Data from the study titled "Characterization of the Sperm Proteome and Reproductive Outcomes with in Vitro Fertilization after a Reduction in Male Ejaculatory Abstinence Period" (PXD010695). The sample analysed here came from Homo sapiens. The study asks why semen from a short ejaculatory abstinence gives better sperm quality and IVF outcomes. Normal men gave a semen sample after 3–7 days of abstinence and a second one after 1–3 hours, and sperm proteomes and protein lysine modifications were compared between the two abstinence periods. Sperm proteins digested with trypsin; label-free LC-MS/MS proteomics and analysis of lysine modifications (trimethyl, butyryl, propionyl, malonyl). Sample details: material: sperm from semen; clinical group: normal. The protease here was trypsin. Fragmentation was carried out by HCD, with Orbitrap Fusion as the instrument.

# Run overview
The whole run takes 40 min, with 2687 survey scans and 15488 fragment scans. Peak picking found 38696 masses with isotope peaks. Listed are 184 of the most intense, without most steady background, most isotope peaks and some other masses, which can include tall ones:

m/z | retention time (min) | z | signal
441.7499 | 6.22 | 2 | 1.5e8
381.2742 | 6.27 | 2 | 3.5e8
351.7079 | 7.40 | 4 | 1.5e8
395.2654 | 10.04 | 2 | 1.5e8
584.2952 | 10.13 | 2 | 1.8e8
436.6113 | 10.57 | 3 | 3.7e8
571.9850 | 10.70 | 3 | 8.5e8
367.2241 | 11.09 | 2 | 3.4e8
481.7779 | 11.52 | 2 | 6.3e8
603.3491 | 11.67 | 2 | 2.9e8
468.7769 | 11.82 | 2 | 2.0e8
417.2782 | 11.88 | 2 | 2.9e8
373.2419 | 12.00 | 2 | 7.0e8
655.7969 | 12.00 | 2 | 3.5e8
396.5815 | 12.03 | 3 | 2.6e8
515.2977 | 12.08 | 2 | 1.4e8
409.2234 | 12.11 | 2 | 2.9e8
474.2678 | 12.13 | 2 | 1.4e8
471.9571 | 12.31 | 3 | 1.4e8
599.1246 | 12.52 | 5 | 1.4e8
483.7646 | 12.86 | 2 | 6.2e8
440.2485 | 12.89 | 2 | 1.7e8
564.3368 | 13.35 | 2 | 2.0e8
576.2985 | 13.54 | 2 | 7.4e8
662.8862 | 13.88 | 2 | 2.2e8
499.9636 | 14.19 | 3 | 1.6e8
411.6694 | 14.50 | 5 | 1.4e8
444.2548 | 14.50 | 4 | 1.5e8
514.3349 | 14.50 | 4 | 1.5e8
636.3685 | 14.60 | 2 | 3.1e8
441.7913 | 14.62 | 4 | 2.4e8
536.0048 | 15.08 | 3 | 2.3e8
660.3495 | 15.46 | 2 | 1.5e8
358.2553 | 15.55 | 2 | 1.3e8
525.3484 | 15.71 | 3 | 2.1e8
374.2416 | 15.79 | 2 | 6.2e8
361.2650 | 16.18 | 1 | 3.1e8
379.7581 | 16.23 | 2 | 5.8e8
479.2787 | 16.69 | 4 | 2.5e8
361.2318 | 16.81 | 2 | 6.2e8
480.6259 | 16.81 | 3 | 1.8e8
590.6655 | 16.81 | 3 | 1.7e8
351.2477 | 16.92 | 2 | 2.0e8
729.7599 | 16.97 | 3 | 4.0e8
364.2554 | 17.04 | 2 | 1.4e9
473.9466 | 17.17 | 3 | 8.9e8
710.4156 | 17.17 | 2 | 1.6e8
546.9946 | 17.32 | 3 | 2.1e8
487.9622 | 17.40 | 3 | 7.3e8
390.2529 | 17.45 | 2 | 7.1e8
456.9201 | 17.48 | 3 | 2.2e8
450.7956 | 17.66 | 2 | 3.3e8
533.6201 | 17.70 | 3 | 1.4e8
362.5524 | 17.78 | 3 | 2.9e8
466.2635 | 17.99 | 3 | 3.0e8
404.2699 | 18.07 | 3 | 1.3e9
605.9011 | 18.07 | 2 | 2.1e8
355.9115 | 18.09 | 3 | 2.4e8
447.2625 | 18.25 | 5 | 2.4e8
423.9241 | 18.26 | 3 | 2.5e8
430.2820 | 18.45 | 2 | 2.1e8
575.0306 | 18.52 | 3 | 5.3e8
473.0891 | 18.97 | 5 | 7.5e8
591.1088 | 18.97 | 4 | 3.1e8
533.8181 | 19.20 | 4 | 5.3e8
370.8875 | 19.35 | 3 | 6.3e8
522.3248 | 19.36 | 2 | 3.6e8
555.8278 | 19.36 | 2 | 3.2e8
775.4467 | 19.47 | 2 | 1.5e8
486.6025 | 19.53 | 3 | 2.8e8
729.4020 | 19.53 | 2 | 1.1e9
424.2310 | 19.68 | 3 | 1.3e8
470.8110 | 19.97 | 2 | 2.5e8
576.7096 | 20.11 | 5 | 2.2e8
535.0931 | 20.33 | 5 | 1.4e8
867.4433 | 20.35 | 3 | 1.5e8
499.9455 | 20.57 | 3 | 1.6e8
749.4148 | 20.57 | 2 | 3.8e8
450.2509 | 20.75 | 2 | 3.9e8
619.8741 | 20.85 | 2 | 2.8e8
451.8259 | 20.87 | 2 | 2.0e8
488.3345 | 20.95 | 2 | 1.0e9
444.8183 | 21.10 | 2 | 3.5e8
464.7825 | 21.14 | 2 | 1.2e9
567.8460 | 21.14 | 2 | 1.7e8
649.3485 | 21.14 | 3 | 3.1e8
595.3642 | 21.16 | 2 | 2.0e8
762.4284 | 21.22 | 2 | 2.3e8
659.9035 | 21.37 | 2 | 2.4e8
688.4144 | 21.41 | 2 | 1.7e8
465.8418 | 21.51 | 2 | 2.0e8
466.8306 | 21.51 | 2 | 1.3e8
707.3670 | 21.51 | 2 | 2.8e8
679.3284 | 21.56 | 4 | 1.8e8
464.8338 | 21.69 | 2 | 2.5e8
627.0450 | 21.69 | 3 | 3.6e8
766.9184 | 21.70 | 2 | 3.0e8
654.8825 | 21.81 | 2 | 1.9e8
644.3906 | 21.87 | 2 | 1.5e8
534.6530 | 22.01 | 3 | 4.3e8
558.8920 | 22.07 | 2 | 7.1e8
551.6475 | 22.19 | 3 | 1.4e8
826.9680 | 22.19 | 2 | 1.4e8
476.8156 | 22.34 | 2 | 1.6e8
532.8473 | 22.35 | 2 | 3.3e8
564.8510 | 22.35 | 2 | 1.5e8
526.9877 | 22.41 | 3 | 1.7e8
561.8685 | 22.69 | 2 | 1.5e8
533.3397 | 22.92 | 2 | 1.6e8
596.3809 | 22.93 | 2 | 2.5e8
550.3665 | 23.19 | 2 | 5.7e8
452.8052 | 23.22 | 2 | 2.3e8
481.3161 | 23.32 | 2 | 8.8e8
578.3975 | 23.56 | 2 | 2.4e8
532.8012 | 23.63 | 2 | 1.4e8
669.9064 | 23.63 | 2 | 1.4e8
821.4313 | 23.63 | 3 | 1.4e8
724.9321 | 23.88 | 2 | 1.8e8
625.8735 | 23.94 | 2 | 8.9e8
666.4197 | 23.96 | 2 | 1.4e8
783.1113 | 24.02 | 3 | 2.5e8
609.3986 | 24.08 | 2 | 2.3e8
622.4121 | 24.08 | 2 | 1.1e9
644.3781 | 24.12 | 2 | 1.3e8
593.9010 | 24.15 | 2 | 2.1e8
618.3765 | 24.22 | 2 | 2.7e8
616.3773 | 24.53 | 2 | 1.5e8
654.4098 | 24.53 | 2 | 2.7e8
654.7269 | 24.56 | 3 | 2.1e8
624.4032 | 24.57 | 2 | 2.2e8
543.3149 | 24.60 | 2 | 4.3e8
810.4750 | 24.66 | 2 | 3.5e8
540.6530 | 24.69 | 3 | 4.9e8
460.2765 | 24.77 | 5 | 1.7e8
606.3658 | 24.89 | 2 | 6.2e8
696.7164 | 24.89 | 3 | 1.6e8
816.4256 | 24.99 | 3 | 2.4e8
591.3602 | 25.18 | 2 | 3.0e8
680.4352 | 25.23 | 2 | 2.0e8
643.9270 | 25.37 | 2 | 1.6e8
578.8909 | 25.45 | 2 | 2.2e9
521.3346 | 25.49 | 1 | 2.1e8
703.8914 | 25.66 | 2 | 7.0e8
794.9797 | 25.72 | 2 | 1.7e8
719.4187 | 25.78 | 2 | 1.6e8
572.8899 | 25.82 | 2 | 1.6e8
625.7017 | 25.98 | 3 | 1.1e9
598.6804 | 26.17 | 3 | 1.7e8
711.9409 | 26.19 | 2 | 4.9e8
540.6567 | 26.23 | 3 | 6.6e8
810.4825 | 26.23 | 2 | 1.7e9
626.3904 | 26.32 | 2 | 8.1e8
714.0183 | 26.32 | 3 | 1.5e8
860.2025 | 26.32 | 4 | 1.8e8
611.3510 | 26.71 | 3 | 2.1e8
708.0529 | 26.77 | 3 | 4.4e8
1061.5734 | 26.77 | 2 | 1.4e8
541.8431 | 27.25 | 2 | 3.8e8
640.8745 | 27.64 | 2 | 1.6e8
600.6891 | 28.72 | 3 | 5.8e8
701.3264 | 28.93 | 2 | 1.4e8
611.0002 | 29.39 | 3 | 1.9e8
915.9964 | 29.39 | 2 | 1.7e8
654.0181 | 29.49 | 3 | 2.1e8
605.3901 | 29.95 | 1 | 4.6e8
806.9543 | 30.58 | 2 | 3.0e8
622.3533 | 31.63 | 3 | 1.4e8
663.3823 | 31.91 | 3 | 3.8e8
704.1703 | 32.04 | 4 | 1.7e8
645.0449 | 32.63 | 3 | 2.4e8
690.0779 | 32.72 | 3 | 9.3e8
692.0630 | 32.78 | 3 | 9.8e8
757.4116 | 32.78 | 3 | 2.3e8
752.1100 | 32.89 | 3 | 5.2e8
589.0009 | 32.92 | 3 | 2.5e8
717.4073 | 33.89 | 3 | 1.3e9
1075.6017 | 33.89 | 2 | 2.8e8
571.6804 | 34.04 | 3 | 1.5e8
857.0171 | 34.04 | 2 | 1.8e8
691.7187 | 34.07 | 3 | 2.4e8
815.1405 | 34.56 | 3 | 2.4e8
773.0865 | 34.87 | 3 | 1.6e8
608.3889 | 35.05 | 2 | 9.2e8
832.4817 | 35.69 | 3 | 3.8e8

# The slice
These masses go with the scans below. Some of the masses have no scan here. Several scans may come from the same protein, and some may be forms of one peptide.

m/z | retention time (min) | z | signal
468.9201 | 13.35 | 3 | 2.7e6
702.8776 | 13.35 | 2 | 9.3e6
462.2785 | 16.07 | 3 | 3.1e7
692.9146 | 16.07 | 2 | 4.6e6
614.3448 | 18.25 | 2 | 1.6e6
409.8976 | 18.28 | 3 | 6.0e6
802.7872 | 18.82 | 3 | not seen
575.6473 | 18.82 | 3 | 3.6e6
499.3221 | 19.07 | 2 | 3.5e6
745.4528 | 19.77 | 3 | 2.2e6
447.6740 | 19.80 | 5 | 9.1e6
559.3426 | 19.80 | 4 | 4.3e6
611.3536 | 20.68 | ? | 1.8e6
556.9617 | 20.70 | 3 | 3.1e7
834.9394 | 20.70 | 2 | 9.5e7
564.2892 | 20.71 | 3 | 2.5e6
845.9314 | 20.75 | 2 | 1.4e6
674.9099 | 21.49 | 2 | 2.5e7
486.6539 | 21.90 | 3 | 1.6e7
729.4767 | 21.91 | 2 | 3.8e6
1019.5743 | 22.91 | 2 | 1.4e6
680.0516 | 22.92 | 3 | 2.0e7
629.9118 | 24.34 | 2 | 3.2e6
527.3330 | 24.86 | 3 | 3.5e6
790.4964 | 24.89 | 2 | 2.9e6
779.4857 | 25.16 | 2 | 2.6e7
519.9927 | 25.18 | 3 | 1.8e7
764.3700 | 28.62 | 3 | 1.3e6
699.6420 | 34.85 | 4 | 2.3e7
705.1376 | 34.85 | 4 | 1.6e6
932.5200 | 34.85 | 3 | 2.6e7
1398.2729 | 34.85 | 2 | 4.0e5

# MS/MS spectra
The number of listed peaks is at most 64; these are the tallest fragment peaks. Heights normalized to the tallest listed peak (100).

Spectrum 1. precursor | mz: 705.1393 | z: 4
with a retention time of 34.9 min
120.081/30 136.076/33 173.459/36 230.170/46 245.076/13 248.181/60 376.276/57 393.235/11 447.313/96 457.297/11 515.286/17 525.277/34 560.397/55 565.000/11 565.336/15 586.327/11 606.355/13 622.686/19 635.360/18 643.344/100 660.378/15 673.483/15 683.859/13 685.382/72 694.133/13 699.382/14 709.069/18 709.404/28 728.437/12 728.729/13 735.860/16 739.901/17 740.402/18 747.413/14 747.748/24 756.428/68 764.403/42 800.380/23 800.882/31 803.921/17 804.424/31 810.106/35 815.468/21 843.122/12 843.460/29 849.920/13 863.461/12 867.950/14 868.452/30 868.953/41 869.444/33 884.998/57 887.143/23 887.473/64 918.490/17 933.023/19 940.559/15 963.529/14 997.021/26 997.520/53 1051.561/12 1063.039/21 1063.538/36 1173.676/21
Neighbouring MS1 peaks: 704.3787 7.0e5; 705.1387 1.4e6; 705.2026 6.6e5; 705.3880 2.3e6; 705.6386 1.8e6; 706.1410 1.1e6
Interpreted peaks: none
Leading candidate: unassigned

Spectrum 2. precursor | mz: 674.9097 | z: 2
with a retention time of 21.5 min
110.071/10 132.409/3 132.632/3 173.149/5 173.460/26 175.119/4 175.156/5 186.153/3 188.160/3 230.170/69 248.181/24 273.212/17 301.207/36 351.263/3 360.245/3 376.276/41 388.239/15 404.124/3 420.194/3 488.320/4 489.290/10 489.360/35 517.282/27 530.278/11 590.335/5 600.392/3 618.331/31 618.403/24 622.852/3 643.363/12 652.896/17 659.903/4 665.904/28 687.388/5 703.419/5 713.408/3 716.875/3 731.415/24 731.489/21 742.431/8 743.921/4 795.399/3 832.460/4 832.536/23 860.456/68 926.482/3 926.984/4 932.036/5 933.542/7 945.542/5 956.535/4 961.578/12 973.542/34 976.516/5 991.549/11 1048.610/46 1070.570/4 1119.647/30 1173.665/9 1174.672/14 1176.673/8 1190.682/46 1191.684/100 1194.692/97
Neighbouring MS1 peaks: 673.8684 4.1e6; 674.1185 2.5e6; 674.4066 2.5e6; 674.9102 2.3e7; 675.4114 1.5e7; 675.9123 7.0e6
Interpreted peaks: 230.170 -> cleaved tag, 273.212 -> a1, 301.207 -> b1, 360.245 -> a2, 376.276 -> y1, 388.239 -> b2, 489.290 -> a3, 489.360 -> y2, 517.282 -> b3, 590.335 -> a4, 600.392 -> y3-H2O, 618.331 -> b4, 618.403 -> y3, 665.904 -> prec-H2O^2, 703.419 -> a5, 713.408 -> b5-H2O, 731.415 -> b5, 731.489 -> y4, 832.460 -> a6, 832.536 -> y5, 860.456 -> b6, 945.542 -> a7, 961.578 -> y6, 973.542 -> b7, 1048.610 -> y7
Leading candidate: [TMT6plex]-ASETLELK[TMT6plex]
Reliability: firm, 99%

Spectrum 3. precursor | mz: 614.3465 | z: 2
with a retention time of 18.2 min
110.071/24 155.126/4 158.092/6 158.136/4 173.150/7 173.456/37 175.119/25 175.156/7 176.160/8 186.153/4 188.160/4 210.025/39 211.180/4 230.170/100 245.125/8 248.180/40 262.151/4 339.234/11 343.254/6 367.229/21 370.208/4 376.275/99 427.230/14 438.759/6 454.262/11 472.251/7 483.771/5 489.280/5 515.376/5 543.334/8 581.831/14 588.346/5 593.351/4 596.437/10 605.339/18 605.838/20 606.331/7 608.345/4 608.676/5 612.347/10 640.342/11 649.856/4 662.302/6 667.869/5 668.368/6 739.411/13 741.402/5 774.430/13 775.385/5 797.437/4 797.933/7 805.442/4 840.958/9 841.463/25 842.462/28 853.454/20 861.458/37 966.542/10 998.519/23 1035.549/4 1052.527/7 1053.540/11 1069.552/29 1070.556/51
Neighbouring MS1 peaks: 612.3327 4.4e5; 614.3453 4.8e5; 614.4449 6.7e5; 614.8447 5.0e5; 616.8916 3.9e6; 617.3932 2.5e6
Interpreted peaks: 110.071 -> imm(H), 158.092 -> y1-NH3, 175.119 -> y1, 230.170 -> cleaved tag, 245.125 -> y2-NH3, 262.151 -> y2, 339.234 -> a1, 367.229 -> b1, 370.208 -> b4^2, 427.230 -> b5^2, 454.262 -> b2, 472.251 -> y4-NH3, 483.771 -> b6^2, 489.280 -> y4, 588.346 -> y5, 605.339 -> prec-H2O^2, 605.838 -> prec-H2O^2 isotope, 612.347 -> a3, 640.342 -> b3, 739.411 -> b4, 774.430 -> y6, 853.454 -> b5, 861.458 -> y7, 966.542 -> b6, 1035.549 -> b7-H2O
Leading candidate: [TMT6plex]-HSWVNLSR
Reliability: firm, 99%

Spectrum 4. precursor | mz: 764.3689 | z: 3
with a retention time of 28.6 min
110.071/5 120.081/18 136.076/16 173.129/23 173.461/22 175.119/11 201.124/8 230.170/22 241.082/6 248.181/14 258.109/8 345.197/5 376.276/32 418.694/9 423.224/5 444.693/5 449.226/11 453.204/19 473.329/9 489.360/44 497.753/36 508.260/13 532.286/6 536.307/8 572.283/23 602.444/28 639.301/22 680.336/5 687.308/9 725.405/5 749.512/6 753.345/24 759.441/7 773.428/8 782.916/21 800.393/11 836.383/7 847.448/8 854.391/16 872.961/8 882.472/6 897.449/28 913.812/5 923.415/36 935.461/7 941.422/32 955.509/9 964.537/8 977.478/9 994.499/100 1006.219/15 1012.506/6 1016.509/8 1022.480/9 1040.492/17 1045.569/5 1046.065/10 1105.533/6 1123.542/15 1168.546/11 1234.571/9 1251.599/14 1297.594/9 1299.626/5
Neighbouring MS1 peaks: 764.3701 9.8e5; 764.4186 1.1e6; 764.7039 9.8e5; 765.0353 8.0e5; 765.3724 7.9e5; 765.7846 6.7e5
Interpreted peaks: 120.081 -> imm(F), 136.076 -> imm(Y), 175.119 -> y1, 230.170 -> cleaved tag, 258.109 -> internal-QE, 345.197 -> b1, 423.224 -> internal-PPLD, 449.226 -> y7^2, 497.753 -> y8^2, 508.260 -> b2, 572.283 -> y4, 639.301 -> b3, 687.308 -> y5, 753.345 -> b4, 800.393 -> y6, 836.383 -> b5-H2O, 854.391 -> b5, 897.449 -> y7, 923.415 -> b6-H2O, 941.422 -> b6, 977.478 -> y8-NH3, 994.499 -> y8, 1022.480 -> b7-H2O, 1040.492 -> b7, 1105.533 -> y9-H2O, 1123.542 -> y9, 1168.546 -> b8, 1234.571 -> y10-NH3, 1251.599 -> y10, 1297.594 -> b9
Leading candidate: [TMT6plex]-DYMNTSVQEPPLDYSFR
Reliability: firm, 99%

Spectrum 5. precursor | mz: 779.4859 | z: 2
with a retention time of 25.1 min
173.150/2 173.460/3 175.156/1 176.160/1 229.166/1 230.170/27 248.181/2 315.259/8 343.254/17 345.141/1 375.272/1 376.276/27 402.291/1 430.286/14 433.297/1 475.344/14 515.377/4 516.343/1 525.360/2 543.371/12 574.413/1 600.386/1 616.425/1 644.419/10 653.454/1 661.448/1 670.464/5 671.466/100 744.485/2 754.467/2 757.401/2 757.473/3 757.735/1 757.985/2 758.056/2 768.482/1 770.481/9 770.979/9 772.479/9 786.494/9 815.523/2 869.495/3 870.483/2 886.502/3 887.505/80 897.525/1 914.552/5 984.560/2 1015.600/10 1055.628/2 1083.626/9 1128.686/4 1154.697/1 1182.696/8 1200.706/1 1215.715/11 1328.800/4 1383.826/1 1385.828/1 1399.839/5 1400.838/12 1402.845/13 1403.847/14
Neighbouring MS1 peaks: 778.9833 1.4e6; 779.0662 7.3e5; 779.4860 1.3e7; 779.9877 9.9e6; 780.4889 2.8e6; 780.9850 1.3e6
Interpreted peaks: 230.170 -> cleaved tag, 315.259 -> a1, 343.254 -> b1, 345.141 -> internal-TQD, 376.276 -> y1, 402.291 -> a2, 430.286 -> b2, 475.344 -> y2, 515.377 -> a3, 525.360 -> b3-H2O, 543.371 -> b3, 574.413 -> y3, 616.425 -> a4, 644.419 -> b4, 653.454 -> y4-H2O, 671.466 -> y4, 744.485 -> a5, 754.467 -> b5-H2O, 768.482 -> y5-H2O, 770.481 -> prec-H2O^2, 770.979 -> prec-NH3^2, 772.479 -> b5, 786.494 -> y5, 869.495 -> b6-H2O, 870.483 -> b6-NH3, 887.505 -> b6, 897.525 -> y6-NH3, 914.552 -> y6, 984.560 -> b7, 1015.600 -> y7, 1055.628 -> a8, 1083.626 -> b8, 1128.686 -> y8, 1154.697 -> a9, 1182.696 -> b9, 1215.715 -> y9
Leading candidate: [TMT6plex]-LSLTQDPVVK[TMT6plex]
Reliability: firm, 99%

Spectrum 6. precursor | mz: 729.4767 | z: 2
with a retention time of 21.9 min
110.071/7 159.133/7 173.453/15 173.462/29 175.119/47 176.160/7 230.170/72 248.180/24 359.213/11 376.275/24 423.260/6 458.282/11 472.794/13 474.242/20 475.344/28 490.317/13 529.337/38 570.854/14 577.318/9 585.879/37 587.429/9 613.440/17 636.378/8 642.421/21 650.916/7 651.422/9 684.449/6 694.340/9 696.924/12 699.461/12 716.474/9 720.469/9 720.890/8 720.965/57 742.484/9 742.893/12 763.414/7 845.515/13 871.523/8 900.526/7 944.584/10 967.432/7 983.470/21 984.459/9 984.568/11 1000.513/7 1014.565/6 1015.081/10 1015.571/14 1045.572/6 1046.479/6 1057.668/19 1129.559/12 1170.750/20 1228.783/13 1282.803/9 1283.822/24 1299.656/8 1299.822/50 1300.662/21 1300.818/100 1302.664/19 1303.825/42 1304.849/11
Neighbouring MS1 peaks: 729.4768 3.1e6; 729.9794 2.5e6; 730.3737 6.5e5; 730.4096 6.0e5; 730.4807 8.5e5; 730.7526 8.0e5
Interpreted peaks: 175.119 -> y1, 230.170 -> cleaved tag, 472.794 -> b4^2, 529.337 -> b5^2, 585.879 -> b6^2, 587.429 -> b1, 613.440 -> y5, 642.421 -> b7^2, 716.474 -> b2, 720.469 -> prec-H2O^2, 720.965 -> prec-NH3^2, 742.484 -> y6, 845.515 -> b3, 871.523 -> y7, 944.584 -> b4, 1057.668 -> b5, 1170.750 -> b6
Leading candidate: [TMT6plex]-K[TMT6plex]EEVLILR
Reliability: firm, 99%
Probable co-eluting peptide: [TMT6plex]-VEIIANDQGNR [z=2] - 458.282 -> b2, 474.242 -> y4, 684.449 -> b4, 1000.513 -> y9, 1129.559 -> y10

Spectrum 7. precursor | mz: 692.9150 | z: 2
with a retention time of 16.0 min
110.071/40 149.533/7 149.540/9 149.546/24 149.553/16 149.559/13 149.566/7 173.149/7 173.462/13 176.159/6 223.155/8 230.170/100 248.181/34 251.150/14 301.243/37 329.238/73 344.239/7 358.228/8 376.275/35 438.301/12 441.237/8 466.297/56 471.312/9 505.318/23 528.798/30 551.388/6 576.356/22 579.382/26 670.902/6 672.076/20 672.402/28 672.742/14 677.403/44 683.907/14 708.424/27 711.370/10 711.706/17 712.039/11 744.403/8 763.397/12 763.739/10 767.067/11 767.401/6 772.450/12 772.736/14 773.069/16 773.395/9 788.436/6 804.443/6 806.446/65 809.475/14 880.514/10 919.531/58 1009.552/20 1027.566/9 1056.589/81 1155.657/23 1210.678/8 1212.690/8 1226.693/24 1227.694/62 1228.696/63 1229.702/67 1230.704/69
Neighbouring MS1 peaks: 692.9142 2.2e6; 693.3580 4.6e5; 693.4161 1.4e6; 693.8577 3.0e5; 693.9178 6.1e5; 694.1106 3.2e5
Interpreted peaks: 110.071 -> imm(H), 223.155 -> internal-HL-CO, 230.170 -> cleaved tag, 251.150 -> internal-HL, 301.243 -> a1, 329.238 -> b1, 376.275 -> y1, 438.301 -> a2, 466.297 -> b2, 505.318 -> y2, 528.798 -> y7^2, 551.388 -> a3, 576.356 -> y3, 579.382 -> b3, 677.403 -> y4, 683.907 -> prec-H2O^2, 708.424 -> b4, 788.436 -> y5-H2O, 806.446 -> y5, 809.475 -> b5, 880.514 -> b6, 919.531 -> y6, 1009.552 -> b7, 1056.589 -> y7
Leading candidate: [TMT6plex]-VHLETAEK[TMT6plex]
Reliability: firm, 99%

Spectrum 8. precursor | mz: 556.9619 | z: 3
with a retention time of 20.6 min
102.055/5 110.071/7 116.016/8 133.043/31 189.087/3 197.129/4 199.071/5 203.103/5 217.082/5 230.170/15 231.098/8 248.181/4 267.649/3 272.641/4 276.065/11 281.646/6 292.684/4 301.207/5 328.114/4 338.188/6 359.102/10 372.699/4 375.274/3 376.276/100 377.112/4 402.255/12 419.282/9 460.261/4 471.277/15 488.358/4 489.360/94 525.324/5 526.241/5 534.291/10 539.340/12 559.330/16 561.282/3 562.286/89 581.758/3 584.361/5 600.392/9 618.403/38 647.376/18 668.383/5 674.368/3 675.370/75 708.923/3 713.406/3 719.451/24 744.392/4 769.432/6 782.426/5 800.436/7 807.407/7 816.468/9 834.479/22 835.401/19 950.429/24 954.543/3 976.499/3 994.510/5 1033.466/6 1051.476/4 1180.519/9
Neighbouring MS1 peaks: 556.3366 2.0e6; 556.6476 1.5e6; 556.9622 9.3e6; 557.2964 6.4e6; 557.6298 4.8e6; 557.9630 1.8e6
Interpreted peaks: 102.055 -> imm(E), 133.043 -> imm(C(cam)), 189.087 -> internal-DT-CO, 199.071 -> internal-DT-H2O, 203.103 -> internal-TE-CO, 217.082 -> internal-DT, 230.170 -> cleaved tag, 231.098 -> internal-TE, 276.065 -> internal-C[Carbamidomethyl]D, 301.207 -> b1, 359.102 -> internal-C[Carbamidomethyl]DT-H2O, 376.276 -> y1, 377.112 -> internal-C[Carbamidomethyl]DT, 402.255 -> b2, 489.360 -> y2, 534.291 -> a3, 562.286 -> b3, 600.392 -> y3-H2O, 618.403 -> y3, 647.376 -> a4, 675.370 -> b4, 719.451 -> y4, 807.407 -> a5, 816.468 -> y5-H2O, 834.479 -> y5, 835.401 -> b5, 950.429 -> b6, 976.499 -> y6-H2O, 994.510 -> y6, 1033.466 -> b7-H2O, 1051.476 -> b7, 1180.519 -> b8
Leading candidate: [TMT6plex]-ATC[Carbamidomethyl]LC[Carbamidomethyl]DTEIK[TMT6plex]
Reliability: firm, 99%

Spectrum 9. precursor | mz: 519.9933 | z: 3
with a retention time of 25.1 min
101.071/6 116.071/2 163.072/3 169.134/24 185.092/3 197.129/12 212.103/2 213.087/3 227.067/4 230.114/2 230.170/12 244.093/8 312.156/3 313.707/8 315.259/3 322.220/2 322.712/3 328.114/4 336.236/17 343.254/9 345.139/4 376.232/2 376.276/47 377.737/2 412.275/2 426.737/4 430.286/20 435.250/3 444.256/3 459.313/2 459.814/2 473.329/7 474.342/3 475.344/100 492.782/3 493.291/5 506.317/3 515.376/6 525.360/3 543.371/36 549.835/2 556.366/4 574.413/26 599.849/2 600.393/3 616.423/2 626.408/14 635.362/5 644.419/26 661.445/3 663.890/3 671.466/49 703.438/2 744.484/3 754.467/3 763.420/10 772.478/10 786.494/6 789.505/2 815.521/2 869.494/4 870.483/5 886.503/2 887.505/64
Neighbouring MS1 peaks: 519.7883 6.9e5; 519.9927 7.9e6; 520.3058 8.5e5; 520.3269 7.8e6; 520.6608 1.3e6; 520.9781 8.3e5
Same neutral mass as scan 5, in a different charge state and at about the same time. The peaks in common include that scan's b4, b5, b6, y1, y2, y3, y4 and y5.
Interpreted peaks: 101.071 -> imm(Q), 169.134 -> internal-PV-CO, 185.092 -> internal-DP-CO, 197.129 -> internal-PV, 212.103 -> internal-TQ-H2O, 213.087 -> internal-DP, 230.114 -> internal-TQ, 230.170 -> cleaved tag, 244.093 -> internal-QD, 312.156 -> internal-DPV, 315.259 -> a1, 336.236 -> y4^2, 343.254 -> b1, 345.139 -> internal-TQD, 376.276 -> y1, 412.275 -> b2-H2O, 430.286 -> b2, 475.344 -> y2, 515.376 -> a3, 525.360 -> b3-H2O, 543.371 -> b3, 574.413 -> y3, 599.849 -> y9-NH3^2, 616.423 -> a4, 626.408 -> b4-H2O, 644.419 -> b4, 671.466 -> y4, 744.484 -> a5, 754.467 -> b5-H2O, 772.478 -> b5, 786.494 -> y5, 869.494 -> b6-H2O, 870.483 -> b6-NH3, 887.505 -> b6
Leading candidate: [TMT6plex]-LSLTQDPVVK[TMT6plex]
Reliability: firm, 99%

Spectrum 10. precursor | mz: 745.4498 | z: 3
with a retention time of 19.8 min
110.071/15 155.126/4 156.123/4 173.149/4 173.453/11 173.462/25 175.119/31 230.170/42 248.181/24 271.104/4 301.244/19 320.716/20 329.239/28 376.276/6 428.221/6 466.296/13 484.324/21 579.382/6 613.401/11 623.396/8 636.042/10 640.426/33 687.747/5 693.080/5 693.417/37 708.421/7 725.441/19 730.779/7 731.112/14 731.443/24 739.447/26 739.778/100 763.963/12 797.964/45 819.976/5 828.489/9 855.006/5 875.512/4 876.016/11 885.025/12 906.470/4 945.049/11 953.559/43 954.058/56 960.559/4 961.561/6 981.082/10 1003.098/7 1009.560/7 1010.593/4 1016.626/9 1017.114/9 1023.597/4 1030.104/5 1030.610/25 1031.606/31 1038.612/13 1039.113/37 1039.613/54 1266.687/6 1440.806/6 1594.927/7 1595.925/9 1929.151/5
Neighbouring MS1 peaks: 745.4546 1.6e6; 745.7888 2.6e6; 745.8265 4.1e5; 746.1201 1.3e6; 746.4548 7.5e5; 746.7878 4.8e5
Against scan 7, the neutral mass is about 849.51 Da heavier. Recurring here: scan 7's b1, b2, b3, b4 and b7. Shifted by that mass, divided by the ion's charge: that scan's y7^2 to 953.559 (y14^2 here).
Interpreted peaks: 110.071 -> imm(H), 175.119 -> y1, 230.170 -> cleaved tag, 301.244 -> a1, 320.716 -> y5^2, 329.239 -> b1, 466.296 -> b2, 484.324 -> y4, 579.382 -> b3, 613.401 -> y8^2, 623.396 -> y5-NH3, 636.042 -> y14^3, 640.426 -> y5, 708.421 -> b4, 731.443 -> b9-H2O^2, 739.447 -> prec-H2O^3, 739.778 -> prec-NH3^3, 763.963 -> y11^2, 797.964 -> b10^2, 819.976 -> y12-NH3^2, 828.489 -> y12^2, 876.016 -> b11^2, 885.025 -> y13^2, 945.049 -> y14-NH3^2, 953.559 -> y14^2, 954.058 -> y14^2 isotope, 981.082 -> b13^2, 1009.560 -> b7, 1030.610 -> b14^2, 1594.927 -> b10, 1595.925 -> b10 isotope
Leading candidate: [TMT6plex]-VHLETAEK[TMT6plex]LDRPLVR
Reliability: firm, 99%

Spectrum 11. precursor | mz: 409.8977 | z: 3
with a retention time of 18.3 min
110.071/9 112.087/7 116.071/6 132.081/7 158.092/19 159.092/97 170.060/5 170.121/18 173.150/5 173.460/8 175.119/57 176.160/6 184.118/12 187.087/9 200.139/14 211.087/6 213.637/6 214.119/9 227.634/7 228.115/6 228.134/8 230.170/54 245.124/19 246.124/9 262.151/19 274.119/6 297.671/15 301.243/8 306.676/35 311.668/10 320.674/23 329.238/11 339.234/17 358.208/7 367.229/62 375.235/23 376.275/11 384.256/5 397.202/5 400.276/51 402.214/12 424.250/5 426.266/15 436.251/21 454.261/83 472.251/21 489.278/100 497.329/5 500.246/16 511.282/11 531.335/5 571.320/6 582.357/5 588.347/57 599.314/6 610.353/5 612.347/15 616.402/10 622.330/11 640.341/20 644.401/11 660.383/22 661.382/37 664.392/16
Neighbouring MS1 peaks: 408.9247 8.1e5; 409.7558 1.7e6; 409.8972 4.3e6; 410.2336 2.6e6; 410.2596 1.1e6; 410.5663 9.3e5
Same neutral mass as scan 3, at another charge and at about the same time. Shared peaks include that scan's b1, b2, b3, y1, y2, y4 and y5.
Interpreted peaks: 110.071 -> imm(H), 112.087 -> imm(R-NH3), 158.092 -> y1-NH3, 159.092 -> imm(W), 175.119 -> y1, 184.118 -> b1^2, 200.139 -> internal-NL-CO, 214.119 -> internal-VN, 227.634 -> b2^2, 228.134 -> internal-NL, 230.170 -> cleaved tag, 245.124 -> y2-NH3, 246.124 -> internal-SW-CO, 262.151 -> y2, 274.119 -> internal-SW, 311.668 -> b3-H2O^2, 320.674 -> b3^2, 339.234 -> a1, 358.208 -> y3-NH3, 367.229 -> b1, 375.235 -> y3, 426.266 -> a2, 436.251 -> b2-H2O, 454.261 -> b2, 472.251 -> y4-NH3, 489.278 -> y4, 571.320 -> y5-NH3, 588.347 -> y5, 612.347 -> a3, 622.330 -> b3-H2O, 640.341 -> b3
Leading candidate: [TMT6plex]-HSWVNLSR
Reliability: firm, 99%

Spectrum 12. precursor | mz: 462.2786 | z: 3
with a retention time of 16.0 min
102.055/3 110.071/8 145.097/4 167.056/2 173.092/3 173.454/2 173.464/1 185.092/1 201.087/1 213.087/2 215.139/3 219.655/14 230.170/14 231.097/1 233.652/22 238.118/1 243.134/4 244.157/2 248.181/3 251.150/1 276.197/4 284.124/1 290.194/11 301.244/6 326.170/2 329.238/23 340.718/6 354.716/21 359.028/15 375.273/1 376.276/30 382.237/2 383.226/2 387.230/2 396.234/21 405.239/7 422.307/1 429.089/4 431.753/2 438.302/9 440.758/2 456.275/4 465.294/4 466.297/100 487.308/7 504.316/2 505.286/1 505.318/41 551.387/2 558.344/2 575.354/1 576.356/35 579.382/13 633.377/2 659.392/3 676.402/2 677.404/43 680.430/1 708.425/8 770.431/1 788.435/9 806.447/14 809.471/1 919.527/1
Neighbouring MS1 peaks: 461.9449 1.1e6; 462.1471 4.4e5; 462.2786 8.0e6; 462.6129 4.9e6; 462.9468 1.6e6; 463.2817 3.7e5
Same neutral mass as scan 7, at another charge and at about the same time. Recurring here: scan 7's b4, b5, y1, y2, y3, y4, y5 and y6.
Interpreted peaks: 102.055 -> imm(E), 110.071 -> imm(H), 145.097 -> internal-TA-CO, 173.092 -> internal-TA, 201.087 -> internal-AE, 213.087 -> internal-ET-H2O, 215.139 -> internal-LE-CO, 230.170 -> cleaved tag, 231.097 -> internal-ET, 233.652 -> b2^2, 243.134 -> internal-LE, 244.157 -> y2-H2O^2, 251.150 -> internal-HL, 290.194 -> b3^2, 301.244 -> a1, 329.238 -> b1, 354.716 -> b4^2, 376.276 -> y1, 396.234 -> b5-H2O^2, 405.239 -> b5^2, 431.753 -> b6-H2O^2, 438.302 -> a2, 440.758 -> b6^2, 456.275 -> prec-H2O^3, 466.297 -> b2, 487.308 -> y2-H2O, 505.318 -> y2, 551.387 -> a3, 558.344 -> y3-H2O, 576.356 -> y3, 579.382 -> b3, 659.392 -> y4-H2O, 677.404 -> y4, 680.430 -> a4, 708.425 -> b4, 788.435 -> y5-H2O, 806.447 -> y5, 809.471 -> b5, 919.527 -> y6
Leading candidate: [TMT6plex]-VHLETAEK[TMT6plex]
Reliability: firm, 99%

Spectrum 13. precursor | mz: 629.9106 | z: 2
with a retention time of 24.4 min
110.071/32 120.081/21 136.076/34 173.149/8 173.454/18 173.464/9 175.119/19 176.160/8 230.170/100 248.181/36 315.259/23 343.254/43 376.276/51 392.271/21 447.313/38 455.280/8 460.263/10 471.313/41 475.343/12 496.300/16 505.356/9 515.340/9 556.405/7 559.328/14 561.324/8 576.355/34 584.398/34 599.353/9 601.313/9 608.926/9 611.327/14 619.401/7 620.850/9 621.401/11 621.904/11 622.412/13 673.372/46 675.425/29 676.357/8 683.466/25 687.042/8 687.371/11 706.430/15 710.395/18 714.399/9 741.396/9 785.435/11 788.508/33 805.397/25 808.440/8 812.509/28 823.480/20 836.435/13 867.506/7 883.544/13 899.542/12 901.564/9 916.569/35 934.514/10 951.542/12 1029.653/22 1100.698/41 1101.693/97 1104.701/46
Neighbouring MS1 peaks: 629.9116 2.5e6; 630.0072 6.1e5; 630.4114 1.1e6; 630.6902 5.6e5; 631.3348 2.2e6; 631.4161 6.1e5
Interpreted peaks: 230.170 -> cleaved tag, 315.259 -> a1, 343.254 -> b1, 376.276 -> y1, 447.313 -> y2, 471.313 -> b2, 556.405 -> a3, 559.328 -> y3-NH3, 576.355 -> y3, 584.398 -> b3, 621.401 -> prec-NH3^2, 621.904 -> prec-NH3^2 isotope, 675.425 -> y4, 683.466 -> b4, 788.508 -> y5, 812.509 -> b5, 883.544 -> b6, 899.542 -> y6-NH3, 916.569 -> y6
Leading candidate: [TMT6plex]-LQLVEAK[TMT6plex]
Reliability: firm, 99%

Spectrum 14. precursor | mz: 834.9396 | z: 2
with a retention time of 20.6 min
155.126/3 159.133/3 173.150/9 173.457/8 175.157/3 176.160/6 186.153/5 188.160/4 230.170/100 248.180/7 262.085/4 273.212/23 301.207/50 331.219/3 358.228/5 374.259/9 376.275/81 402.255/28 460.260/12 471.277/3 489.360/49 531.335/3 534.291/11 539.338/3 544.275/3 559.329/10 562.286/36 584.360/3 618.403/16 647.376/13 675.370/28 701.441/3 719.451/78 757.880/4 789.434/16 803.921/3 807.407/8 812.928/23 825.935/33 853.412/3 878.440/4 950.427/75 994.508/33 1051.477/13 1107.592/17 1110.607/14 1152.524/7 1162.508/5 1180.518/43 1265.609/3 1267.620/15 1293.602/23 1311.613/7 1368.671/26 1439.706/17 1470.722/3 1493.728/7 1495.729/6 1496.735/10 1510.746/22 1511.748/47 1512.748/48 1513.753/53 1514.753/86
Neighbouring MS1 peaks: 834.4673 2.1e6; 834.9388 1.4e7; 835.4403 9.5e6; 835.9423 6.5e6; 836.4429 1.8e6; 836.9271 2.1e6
The same neutral mass as scan 8, at another charge and at about the same time. The peaks in common include scan 8's b6, b7, b8, y1, y2, y3, y4 and y6.
Interpreted peaks: 230.170 -> cleaved tag, 262.085 -> internal-TC[Carbamidomethyl], 273.212 -> a1, 301.207 -> b1, 374.259 -> a2, 376.275 -> y1, 402.255 -> b2, 489.360 -> y2, 534.291 -> a3, 544.275 -> b3-H2O, 562.286 -> b3, 618.403 -> y3, 647.376 -> a4, 675.370 -> b4, 701.441 -> y4-H2O, 719.451 -> y4, 825.935 -> prec-H2O^2, 950.427 -> b6, 994.508 -> y6, 1051.477 -> b7, 1107.592 -> y7, 1152.524 -> a8, 1162.508 -> b8-H2O, 1180.518 -> b8, 1265.609 -> a9, 1267.620 -> y8, 1293.602 -> b9, 1368.671 -> y9
Leading candidate: [TMT6plex]-ATC[Carbamidomethyl]LC[Carbamidomethyl]DTEIK[TMT6plex]
Reliability: firm, 99%

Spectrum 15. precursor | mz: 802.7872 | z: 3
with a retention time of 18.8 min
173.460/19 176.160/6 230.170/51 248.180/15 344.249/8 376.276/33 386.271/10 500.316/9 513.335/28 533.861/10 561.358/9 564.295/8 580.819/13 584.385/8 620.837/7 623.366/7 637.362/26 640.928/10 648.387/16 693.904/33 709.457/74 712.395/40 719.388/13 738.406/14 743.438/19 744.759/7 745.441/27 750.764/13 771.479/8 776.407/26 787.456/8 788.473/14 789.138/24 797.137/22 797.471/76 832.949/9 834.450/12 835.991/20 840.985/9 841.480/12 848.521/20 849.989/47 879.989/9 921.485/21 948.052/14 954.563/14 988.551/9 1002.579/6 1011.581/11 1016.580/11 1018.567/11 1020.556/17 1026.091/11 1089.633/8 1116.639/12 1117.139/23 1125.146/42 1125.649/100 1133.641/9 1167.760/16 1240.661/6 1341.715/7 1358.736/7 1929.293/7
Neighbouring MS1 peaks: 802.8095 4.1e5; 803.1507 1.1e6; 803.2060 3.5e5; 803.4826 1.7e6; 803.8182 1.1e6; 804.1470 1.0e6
Interpreted peaks: 230.170 -> cleaved tag, 376.276 -> y1, 561.358 -> y4, 580.819 -> b6^2, 637.362 -> b7^2, 648.387 -> y5, 693.904 -> b8^2, 743.438 -> b9^2, 834.450 -> y7, 879.989 -> b12^2, 921.485 -> y8, 1020.556 -> y9, 1133.641 -> y10
Leading candidate: [TMT6plex]-DEK[TMT6plex]NQSIIVSGESGAGK[TMT6plex]
Reliability: firm, 99%

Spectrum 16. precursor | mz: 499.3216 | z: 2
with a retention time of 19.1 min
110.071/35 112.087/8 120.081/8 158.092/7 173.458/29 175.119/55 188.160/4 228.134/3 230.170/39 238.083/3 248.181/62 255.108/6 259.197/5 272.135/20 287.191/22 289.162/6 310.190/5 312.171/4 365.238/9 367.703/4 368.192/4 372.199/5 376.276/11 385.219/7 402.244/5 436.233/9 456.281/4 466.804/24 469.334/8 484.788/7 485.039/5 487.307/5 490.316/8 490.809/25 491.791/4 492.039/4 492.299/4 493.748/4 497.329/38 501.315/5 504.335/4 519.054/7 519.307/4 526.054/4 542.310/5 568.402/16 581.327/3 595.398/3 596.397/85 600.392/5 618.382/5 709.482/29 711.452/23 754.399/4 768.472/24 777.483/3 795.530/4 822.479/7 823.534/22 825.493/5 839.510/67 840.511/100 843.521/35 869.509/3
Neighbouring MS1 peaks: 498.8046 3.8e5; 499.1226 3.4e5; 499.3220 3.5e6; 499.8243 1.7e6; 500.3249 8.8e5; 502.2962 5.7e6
Interpreted peaks: 112.087 -> imm(R-NH3), 158.092 -> y1-NH3, 175.119 -> y1, 230.170 -> cleaved tag, 259.197 -> a1, 272.135 -> y2-NH3, 287.191 -> b1, 289.162 -> y2, 385.219 -> y3-NH3, 402.244 -> y3, 469.334 -> a3, 490.316 -> prec-H2O^2, 490.809 -> prec-NH3^2, 497.329 -> b3, 501.315 -> y4, 568.402 -> a4, 596.397 -> b4, 709.482 -> b5, 711.452 -> y6
Leading candidate: [TMT6plex]-GPLVINR
Reliability: tentative, 50%
Close rivals: [TMT6plex]-GPLVLNR, tentative, 50%
I/L variants: identical fragment masses.

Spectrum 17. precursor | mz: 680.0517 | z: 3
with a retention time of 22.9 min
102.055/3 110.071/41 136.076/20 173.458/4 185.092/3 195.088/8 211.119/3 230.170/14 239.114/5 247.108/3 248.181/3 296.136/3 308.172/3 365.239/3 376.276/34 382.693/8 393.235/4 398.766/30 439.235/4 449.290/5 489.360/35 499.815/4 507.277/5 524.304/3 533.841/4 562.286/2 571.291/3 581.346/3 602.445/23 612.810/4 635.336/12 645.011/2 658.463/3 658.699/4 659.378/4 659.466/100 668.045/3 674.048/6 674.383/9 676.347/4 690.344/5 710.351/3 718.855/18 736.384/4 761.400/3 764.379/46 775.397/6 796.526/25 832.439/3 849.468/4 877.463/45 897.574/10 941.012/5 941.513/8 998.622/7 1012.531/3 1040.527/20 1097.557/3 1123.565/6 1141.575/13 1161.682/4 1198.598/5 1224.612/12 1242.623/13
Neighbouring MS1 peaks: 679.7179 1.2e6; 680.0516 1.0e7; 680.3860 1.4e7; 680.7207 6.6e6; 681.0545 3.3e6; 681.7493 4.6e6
Interpreted peaks: 102.055 -> imm(E), 110.071 -> imm(H), 136.076 -> imm(Y), 195.088 -> internal-HG, 211.119 -> internal-TH-CO, 230.170 -> cleaved tag, 239.114 -> internal-TH, 296.136 -> internal-THG, 308.172 -> internal-HGL, 365.239 -> a1, 376.276 -> y1, 393.235 -> b1, 398.766 -> y5^2, 449.290 -> y6^2, 489.360 -> y2, 499.815 -> y7^2, 507.277 -> b2, 581.346 -> y8^2, 602.445 -> y3, 635.336 -> b3, 659.466 -> y4, 674.048 -> prec-H2O^3, 674.383 -> prec-H2O^3 isotope, 690.344 -> b9^2, 718.855 -> b10^2, 736.384 -> a4, 764.379 -> b4, 775.397 -> b11^2, 796.526 -> y5, 849.468 -> a5, 877.463 -> b5, 897.574 -> y6, 998.622 -> y7, 1012.531 -> a6, 1040.527 -> b6, 1123.565 -> b7-H2O, 1141.575 -> b7, 1161.682 -> y8, 1224.612 -> b8-H2O, 1242.623 -> b8
Leading candidate: [TMT6plex]-YNQELYTTHGLIK[TMT6plex]
Reliability: firm, 99%

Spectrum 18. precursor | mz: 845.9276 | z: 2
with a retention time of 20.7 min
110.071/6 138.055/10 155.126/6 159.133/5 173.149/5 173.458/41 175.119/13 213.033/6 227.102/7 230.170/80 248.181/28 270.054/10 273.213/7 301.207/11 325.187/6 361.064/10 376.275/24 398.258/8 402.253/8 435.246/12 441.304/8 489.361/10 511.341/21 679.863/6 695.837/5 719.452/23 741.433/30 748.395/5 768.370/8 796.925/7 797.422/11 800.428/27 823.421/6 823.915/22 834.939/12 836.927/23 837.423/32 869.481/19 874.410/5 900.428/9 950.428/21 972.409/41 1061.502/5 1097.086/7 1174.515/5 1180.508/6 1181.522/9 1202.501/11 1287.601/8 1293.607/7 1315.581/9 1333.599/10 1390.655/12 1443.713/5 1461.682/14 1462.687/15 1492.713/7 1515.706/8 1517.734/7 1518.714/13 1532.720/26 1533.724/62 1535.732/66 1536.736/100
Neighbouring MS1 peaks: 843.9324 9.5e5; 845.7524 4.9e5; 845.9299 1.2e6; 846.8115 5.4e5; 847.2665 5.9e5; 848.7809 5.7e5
Against scan 14, the neutral mass is about 21.98 Da heavier. The peaks in common include scan 14's b1, b2, y1, y2 and y4. Moved by the same mass: scan 14's b6 to 972.409, b8 to 1202.501, b9 to 1315.581, y9 to 1390.655.
Interpreted peaks: 230.170 -> cleaved tag, 273.213 -> a1, 301.207 -> b1, 376.275 -> y1, 402.253 -> b2, 489.361 -> y2, 695.837 -> y9^2, 719.452 -> y4, 836.927 -> prec-H2O^2, 837.423 -> prec-NH3^2, 972.409 -> b6, 1202.501 -> b8, 1315.581 -> b9, 1390.655 -> y9
Leading candidate: [TMT6plex]-ATC[Carbamidomethyl]LC[Carbamidomethyl]DTEIK[TMT6plex] + a sodium ion in place of a proton (+21.982 Da) (site open)
Reliability: good, 90%

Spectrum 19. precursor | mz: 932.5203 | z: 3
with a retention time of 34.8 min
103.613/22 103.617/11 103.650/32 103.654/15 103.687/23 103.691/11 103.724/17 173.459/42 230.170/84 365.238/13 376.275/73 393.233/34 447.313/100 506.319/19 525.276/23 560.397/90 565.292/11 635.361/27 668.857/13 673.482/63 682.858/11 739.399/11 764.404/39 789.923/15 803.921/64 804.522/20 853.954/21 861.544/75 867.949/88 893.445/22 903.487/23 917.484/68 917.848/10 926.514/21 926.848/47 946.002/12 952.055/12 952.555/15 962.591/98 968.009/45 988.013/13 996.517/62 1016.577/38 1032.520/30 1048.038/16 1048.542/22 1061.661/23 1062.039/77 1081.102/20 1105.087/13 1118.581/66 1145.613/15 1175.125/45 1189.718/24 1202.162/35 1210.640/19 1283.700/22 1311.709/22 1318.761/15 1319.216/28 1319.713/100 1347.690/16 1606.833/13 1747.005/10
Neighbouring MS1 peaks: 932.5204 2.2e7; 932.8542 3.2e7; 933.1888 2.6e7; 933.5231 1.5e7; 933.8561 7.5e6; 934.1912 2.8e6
Interpreted peaks: 230.170 -> cleaved tag, 365.238 -> a1, 376.275 -> y1, 393.233 -> b1, 447.313 -> y2, 506.319 -> b2, 525.276 -> b6^2, 560.397 -> y3, 565.292 -> b7-NH3^2, 635.361 -> b3, 673.482 -> y4, 682.858 -> b9^2, 739.399 -> b10^2, 764.404 -> b4, 803.921 -> b11^2, 804.522 -> y5, 861.544 -> y6, 867.949 -> b12^2, 893.445 -> b5, 917.484 -> b13^2, 926.514 -> prec-H2O^3, 926.848 -> prec-NH3^3, 952.055 -> y15^2, 952.555 -> y15^2 isotope, 962.591 -> y7, 968.009 -> b14^2, 988.013 -> b15-NH3^2, 996.517 -> b15^2, 1016.577 -> y16^2, 1032.520 -> b6-NH3, 1061.661 -> y8, 1062.039 -> b16^2, 1081.102 -> y17^2, 1118.581 -> b17^2, 1145.613 -> y18^2, 1175.125 -> b18^2, 1189.718 -> y9, 1202.162 -> y19^2, 1210.640 -> b19^2, 1318.761 -> y10, 1347.690 -> b9-NH3, 1606.833 -> b11, 1747.005 -> y14
Leading candidate: [TMT6plex]-YLEEERPFAIEQVTGMLLAK[TMT6plex]
Reliability: firm, 99%

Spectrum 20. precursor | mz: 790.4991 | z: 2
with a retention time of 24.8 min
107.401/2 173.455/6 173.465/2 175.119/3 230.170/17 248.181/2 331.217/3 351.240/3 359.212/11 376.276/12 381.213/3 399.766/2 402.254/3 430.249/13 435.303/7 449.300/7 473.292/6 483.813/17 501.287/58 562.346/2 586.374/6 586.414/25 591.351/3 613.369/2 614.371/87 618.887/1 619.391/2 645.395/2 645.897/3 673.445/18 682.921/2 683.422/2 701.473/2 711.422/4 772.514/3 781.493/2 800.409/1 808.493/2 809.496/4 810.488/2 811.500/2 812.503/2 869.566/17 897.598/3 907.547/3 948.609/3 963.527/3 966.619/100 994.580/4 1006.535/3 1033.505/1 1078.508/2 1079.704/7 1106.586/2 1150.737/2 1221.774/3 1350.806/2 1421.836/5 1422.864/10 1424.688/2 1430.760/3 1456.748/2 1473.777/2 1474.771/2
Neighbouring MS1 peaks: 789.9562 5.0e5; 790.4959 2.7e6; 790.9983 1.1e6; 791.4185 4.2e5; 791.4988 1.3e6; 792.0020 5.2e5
Interpreted peaks: 230.170 -> cleaved tag, 331.217 -> a1, 359.212 -> b1, 376.276 -> y1, 381.213 -> internal-PPVS, 402.254 -> a2, 430.249 -> b2, 473.292 -> a3, 483.813 -> y7^2, 501.287 -> b3, 586.374 -> a4, 586.414 -> y3, 591.351 -> internal-PPVSPL, 614.371 -> b4, 673.445 -> y4, 711.422 -> b5, 772.514 -> y5, 781.493 -> prec-H2O^2, 869.566 -> y6, 907.547 -> b7, 948.609 -> y7-H2O, 966.619 -> y7, 994.580 -> b8, 1079.704 -> y8, 1150.737 -> y9, 1221.774 -> y10
Leading candidate: [TMT6plex]-EAALPPVSPLK[TMT6plex]
Reliability: firm, 99%

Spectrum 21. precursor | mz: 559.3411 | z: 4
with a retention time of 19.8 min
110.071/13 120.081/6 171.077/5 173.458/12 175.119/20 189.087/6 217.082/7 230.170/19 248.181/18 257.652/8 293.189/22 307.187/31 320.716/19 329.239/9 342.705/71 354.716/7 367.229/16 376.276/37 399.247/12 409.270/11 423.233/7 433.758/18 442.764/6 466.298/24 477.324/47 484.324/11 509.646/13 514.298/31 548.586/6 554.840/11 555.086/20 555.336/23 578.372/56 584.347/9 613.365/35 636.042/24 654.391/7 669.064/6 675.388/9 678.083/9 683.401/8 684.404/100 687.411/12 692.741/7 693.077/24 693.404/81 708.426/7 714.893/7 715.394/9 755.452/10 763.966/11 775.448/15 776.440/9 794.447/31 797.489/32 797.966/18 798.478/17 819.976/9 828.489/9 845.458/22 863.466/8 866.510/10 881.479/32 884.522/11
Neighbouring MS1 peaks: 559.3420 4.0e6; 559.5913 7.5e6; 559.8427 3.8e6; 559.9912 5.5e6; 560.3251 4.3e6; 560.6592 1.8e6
Same neutral mass as scan 10, at another charge and at about the same time. Shared peaks include that scan's b4, b10^2, y1, y4, y5^2, y11^2, y12^2 and y14^3.
Interpreted peaks: 110.071 -> imm(H), 175.119 -> y1, 230.170 -> cleaved tag, 320.716 -> y5^2, 329.239 -> b1, 354.716 -> b4^2, 409.270 -> y8^3, 466.298 -> b2, 484.324 -> y4, 509.646 -> y11^3, 554.840 -> prec-H2O^4, 555.086 -> prec-NH3^4, 555.336 -> prec-NH3^4 isotope, 584.347 -> b11^3, 636.042 -> y14^3, 654.391 -> b13^3, 687.411 -> b14^3, 708.426 -> b4, 755.452 -> y6, 763.966 -> y11^2, 797.966 -> b10^2, 819.976 -> y12-NH3^2, 828.489 -> y12^2
Leading candidate: [TMT6plex]-VHLETAEK[TMT6plex]LDRPLVR
Reliability: firm, 99%

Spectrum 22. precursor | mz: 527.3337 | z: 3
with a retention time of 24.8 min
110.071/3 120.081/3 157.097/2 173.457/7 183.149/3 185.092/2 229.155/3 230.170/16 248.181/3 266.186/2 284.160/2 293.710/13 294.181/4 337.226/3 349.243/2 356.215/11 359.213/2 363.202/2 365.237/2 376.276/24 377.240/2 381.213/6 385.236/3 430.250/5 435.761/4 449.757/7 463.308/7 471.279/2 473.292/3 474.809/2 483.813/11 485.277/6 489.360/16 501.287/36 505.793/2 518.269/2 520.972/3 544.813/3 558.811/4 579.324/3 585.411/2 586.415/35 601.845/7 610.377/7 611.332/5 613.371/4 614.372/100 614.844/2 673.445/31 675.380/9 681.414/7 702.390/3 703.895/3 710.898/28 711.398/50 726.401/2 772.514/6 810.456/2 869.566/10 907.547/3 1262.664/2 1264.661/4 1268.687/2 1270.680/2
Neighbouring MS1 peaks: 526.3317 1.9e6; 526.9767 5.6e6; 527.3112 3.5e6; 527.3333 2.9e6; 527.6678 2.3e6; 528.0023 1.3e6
The same neutral mass as scan 20, in a different charge state and at about the same time. Shared peaks include that scan's b4, b7, y1, y3, y4, y5, y6 and y7^2.
Interpreted peaks: 157.097 -> internal-SP-CO, 185.092 -> internal-SP, 230.170 -> cleaved tag, 284.160 -> internal-PVS, 293.710 -> y3^2, 294.181 -> internal-PPV, 337.226 -> y4^2, 359.213 -> b1, 376.276 -> y1, 381.213 -> internal-PPVS, 430.250 -> b2, 473.292 -> a3, 474.809 -> y7-H2O^2, 483.813 -> y7^2, 489.360 -> y2, 501.287 -> b3, 586.415 -> y3, 614.372 -> b4, 673.445 -> y4, 772.514 -> y5, 869.566 -> y6, 907.547 -> b7
Leading candidate: [TMT6plex]-EAALPPVSPLK[TMT6plex]
Reliability: firm, 99%

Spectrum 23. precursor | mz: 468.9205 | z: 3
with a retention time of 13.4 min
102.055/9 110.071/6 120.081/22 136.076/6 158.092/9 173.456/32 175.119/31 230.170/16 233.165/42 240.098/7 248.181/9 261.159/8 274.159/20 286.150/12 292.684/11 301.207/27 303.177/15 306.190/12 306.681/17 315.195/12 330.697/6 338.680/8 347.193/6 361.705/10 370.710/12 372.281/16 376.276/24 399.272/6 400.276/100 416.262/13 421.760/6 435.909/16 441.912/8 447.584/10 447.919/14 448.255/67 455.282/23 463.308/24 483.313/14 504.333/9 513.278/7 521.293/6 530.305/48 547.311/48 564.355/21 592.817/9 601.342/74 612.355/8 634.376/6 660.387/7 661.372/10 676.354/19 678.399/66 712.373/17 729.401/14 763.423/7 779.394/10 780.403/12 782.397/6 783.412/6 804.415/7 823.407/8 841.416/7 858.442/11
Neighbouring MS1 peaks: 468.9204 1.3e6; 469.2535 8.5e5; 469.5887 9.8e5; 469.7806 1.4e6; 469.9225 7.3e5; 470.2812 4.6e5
Interpreted peaks: 102.055 -> imm(E), 158.092 -> y1-NH3, 175.119 -> y1, 230.170 -> cleaved tag, 286.150 -> y2-NH3, 301.207 -> b1, 303.177 -> y2, 372.281 -> a2, 400.276 -> b2, 416.262 -> y3, 483.313 -> b3-CH4SO, 513.278 -> y4-NH3, 530.305 -> y4, 547.311 -> b3, 601.342 -> y5, 612.355 -> b4-CH4SO, 676.354 -> b4, 712.373 -> y6-NH3, 729.401 -> y6, 804.415 -> b5, 841.416 -> y7-NH3, 858.442 -> y7
Leading candidate: [TMT6plex]-AVM[Oxidation]EQANLQR
Reliability: firm, 99%

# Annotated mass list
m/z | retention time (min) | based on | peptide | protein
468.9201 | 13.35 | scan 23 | [TMT6plex]-AVM[Oxidation]EQANLQR | HSPA4L
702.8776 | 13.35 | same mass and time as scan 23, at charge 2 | [TMT6plex]-AVM[Oxidation]EQANLQR | HSPA4L
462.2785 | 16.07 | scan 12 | [TMT6plex]-VHLETAEK[TMT6plex] | TEKTL1
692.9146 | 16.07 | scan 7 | [TMT6plex]-VHLETAEK[TMT6plex] | TEKTL1
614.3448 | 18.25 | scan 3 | [TMT6plex]-HSWVNLSR | TEKTL1
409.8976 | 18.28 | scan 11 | [TMT6plex]-HSWVNLSR | TEKTL1
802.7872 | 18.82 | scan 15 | [TMT6plex]-DEK[TMT6plex]NQSIIVSGESGAGK[TMT6plex] | MYO5B
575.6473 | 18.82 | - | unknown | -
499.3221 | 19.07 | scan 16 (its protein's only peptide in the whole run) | [TMT6plex]-GPLVINR (I or L uncertain) | RPL6 (or a close relative) (rests on one peptide)
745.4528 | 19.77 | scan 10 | [TMT6plex]-VHLETAEK[TMT6plex]LDRPLVR | TEKTL1
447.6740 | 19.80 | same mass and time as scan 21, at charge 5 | [TMT6plex]-VHLETAEK[TMT6plex]LDRPLVR | TEKTL1
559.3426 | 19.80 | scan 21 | [TMT6plex]-VHLETAEK[TMT6plex]LDRPLVR | TEKTL1
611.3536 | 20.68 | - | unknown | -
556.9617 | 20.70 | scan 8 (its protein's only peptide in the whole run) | [TMT6plex]-ATC[Carbamidomethyl]LC[Carbamidomethyl]DTEIK[TMT6plex] | CRISP1 (rests on one peptide)
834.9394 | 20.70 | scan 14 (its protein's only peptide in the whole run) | [TMT6plex]-ATC[Carbamidomethyl]LC[Carbamidomethyl]DTEIK[TMT6plex] | CRISP1 (rests on one peptide)
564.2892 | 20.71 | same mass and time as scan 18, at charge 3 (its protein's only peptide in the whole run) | [TMT6plex]-ATC[Carbamidomethyl]LC[Carbamidomethyl]DTEIK[TMT6plex] plus a sodium ion in place of a proton (+21.982 Da), site not determined | CRISP1 (rests on one peptide)
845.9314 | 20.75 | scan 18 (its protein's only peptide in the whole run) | [TMT6plex]-ATC[Carbamidomethyl]LC[Carbamidomethyl]DTEIK[TMT6plex] with a sodium ion in place of a proton (+21.982 Da) (unlocalised) | CRISP1 (rests on one peptide)
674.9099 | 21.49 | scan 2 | [TMT6plex]-ASETLELK[TMT6plex] | TEKTL1
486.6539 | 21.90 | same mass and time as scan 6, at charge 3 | [TMT6plex]-K[TMT6plex]EEVLILR | MYO5B (or a close relative)
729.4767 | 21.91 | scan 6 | [TMT6plex]-K[TMT6plex]EEVLILR | MYO5B (or a close relative)
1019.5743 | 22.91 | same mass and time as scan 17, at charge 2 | [TMT6plex]-YNQELYTTHGLIK[TMT6plex] | TEKTL1
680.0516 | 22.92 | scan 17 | [TMT6plex]-YNQELYTTHGLIK[TMT6plex] | TEKTL1
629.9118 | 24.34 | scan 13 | [TMT6plex]-LQLVEAK[TMT6plex] | RABGAP1L
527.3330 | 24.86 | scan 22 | [TMT6plex]-EAALPPVSPLK[TMT6plex] | EIF4G1
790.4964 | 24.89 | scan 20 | [TMT6plex]-EAALPPVSPLK[TMT6plex] | EIF4G1
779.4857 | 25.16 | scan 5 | [TMT6plex]-LSLTQDPVVK[TMT6plex] | HSPA4L
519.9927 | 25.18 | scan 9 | [TMT6plex]-LSLTQDPVVK[TMT6plex] | HSPA4L
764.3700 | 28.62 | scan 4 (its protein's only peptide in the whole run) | [TMT6plex]-DYMNTSVQEPPLDYSFR | LRRC51 (rests on one peptide)
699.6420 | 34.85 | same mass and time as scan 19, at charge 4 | [TMT6plex]-YLEEERPFAIEQVTGMLLAK[TMT6plex] | HSPA4L
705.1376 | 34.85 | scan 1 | unknown | -
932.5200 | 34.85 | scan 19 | [TMT6plex]-YLEEERPFAIEQVTGMLLAK[TMT6plex] | HSPA4L
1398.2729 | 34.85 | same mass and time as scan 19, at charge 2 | [TMT6plex]-YLEEERPFAIEQVTGMLLAK[TMT6plex] | HSPA4L

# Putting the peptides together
- Scans 2, 3, 7, 10, 11, 12, 17 and 21: 5 peptides of Tektin-like protein 1 (TEKTL1, Q8IYK2). These scans cover residues 262-269, 340-347, 367-379 and 385-399 of its 499 residues.
- Scans 5, 9, 19 and 23: 3 peptides of Heat shock 70 kDa protein 4L (HSPA4L, O95757). These scans cover residues 105-124, 323-332 and 758-767 of its 839 residues.
- Scans 6 and 15: 2 peptides of Unconventional myosin-Vb (MYO5B, Q9ULV0). These scans cover residues 153-169 and 1258-1265 of its 1848 residues. 1 of the peptides could also come from a close relative.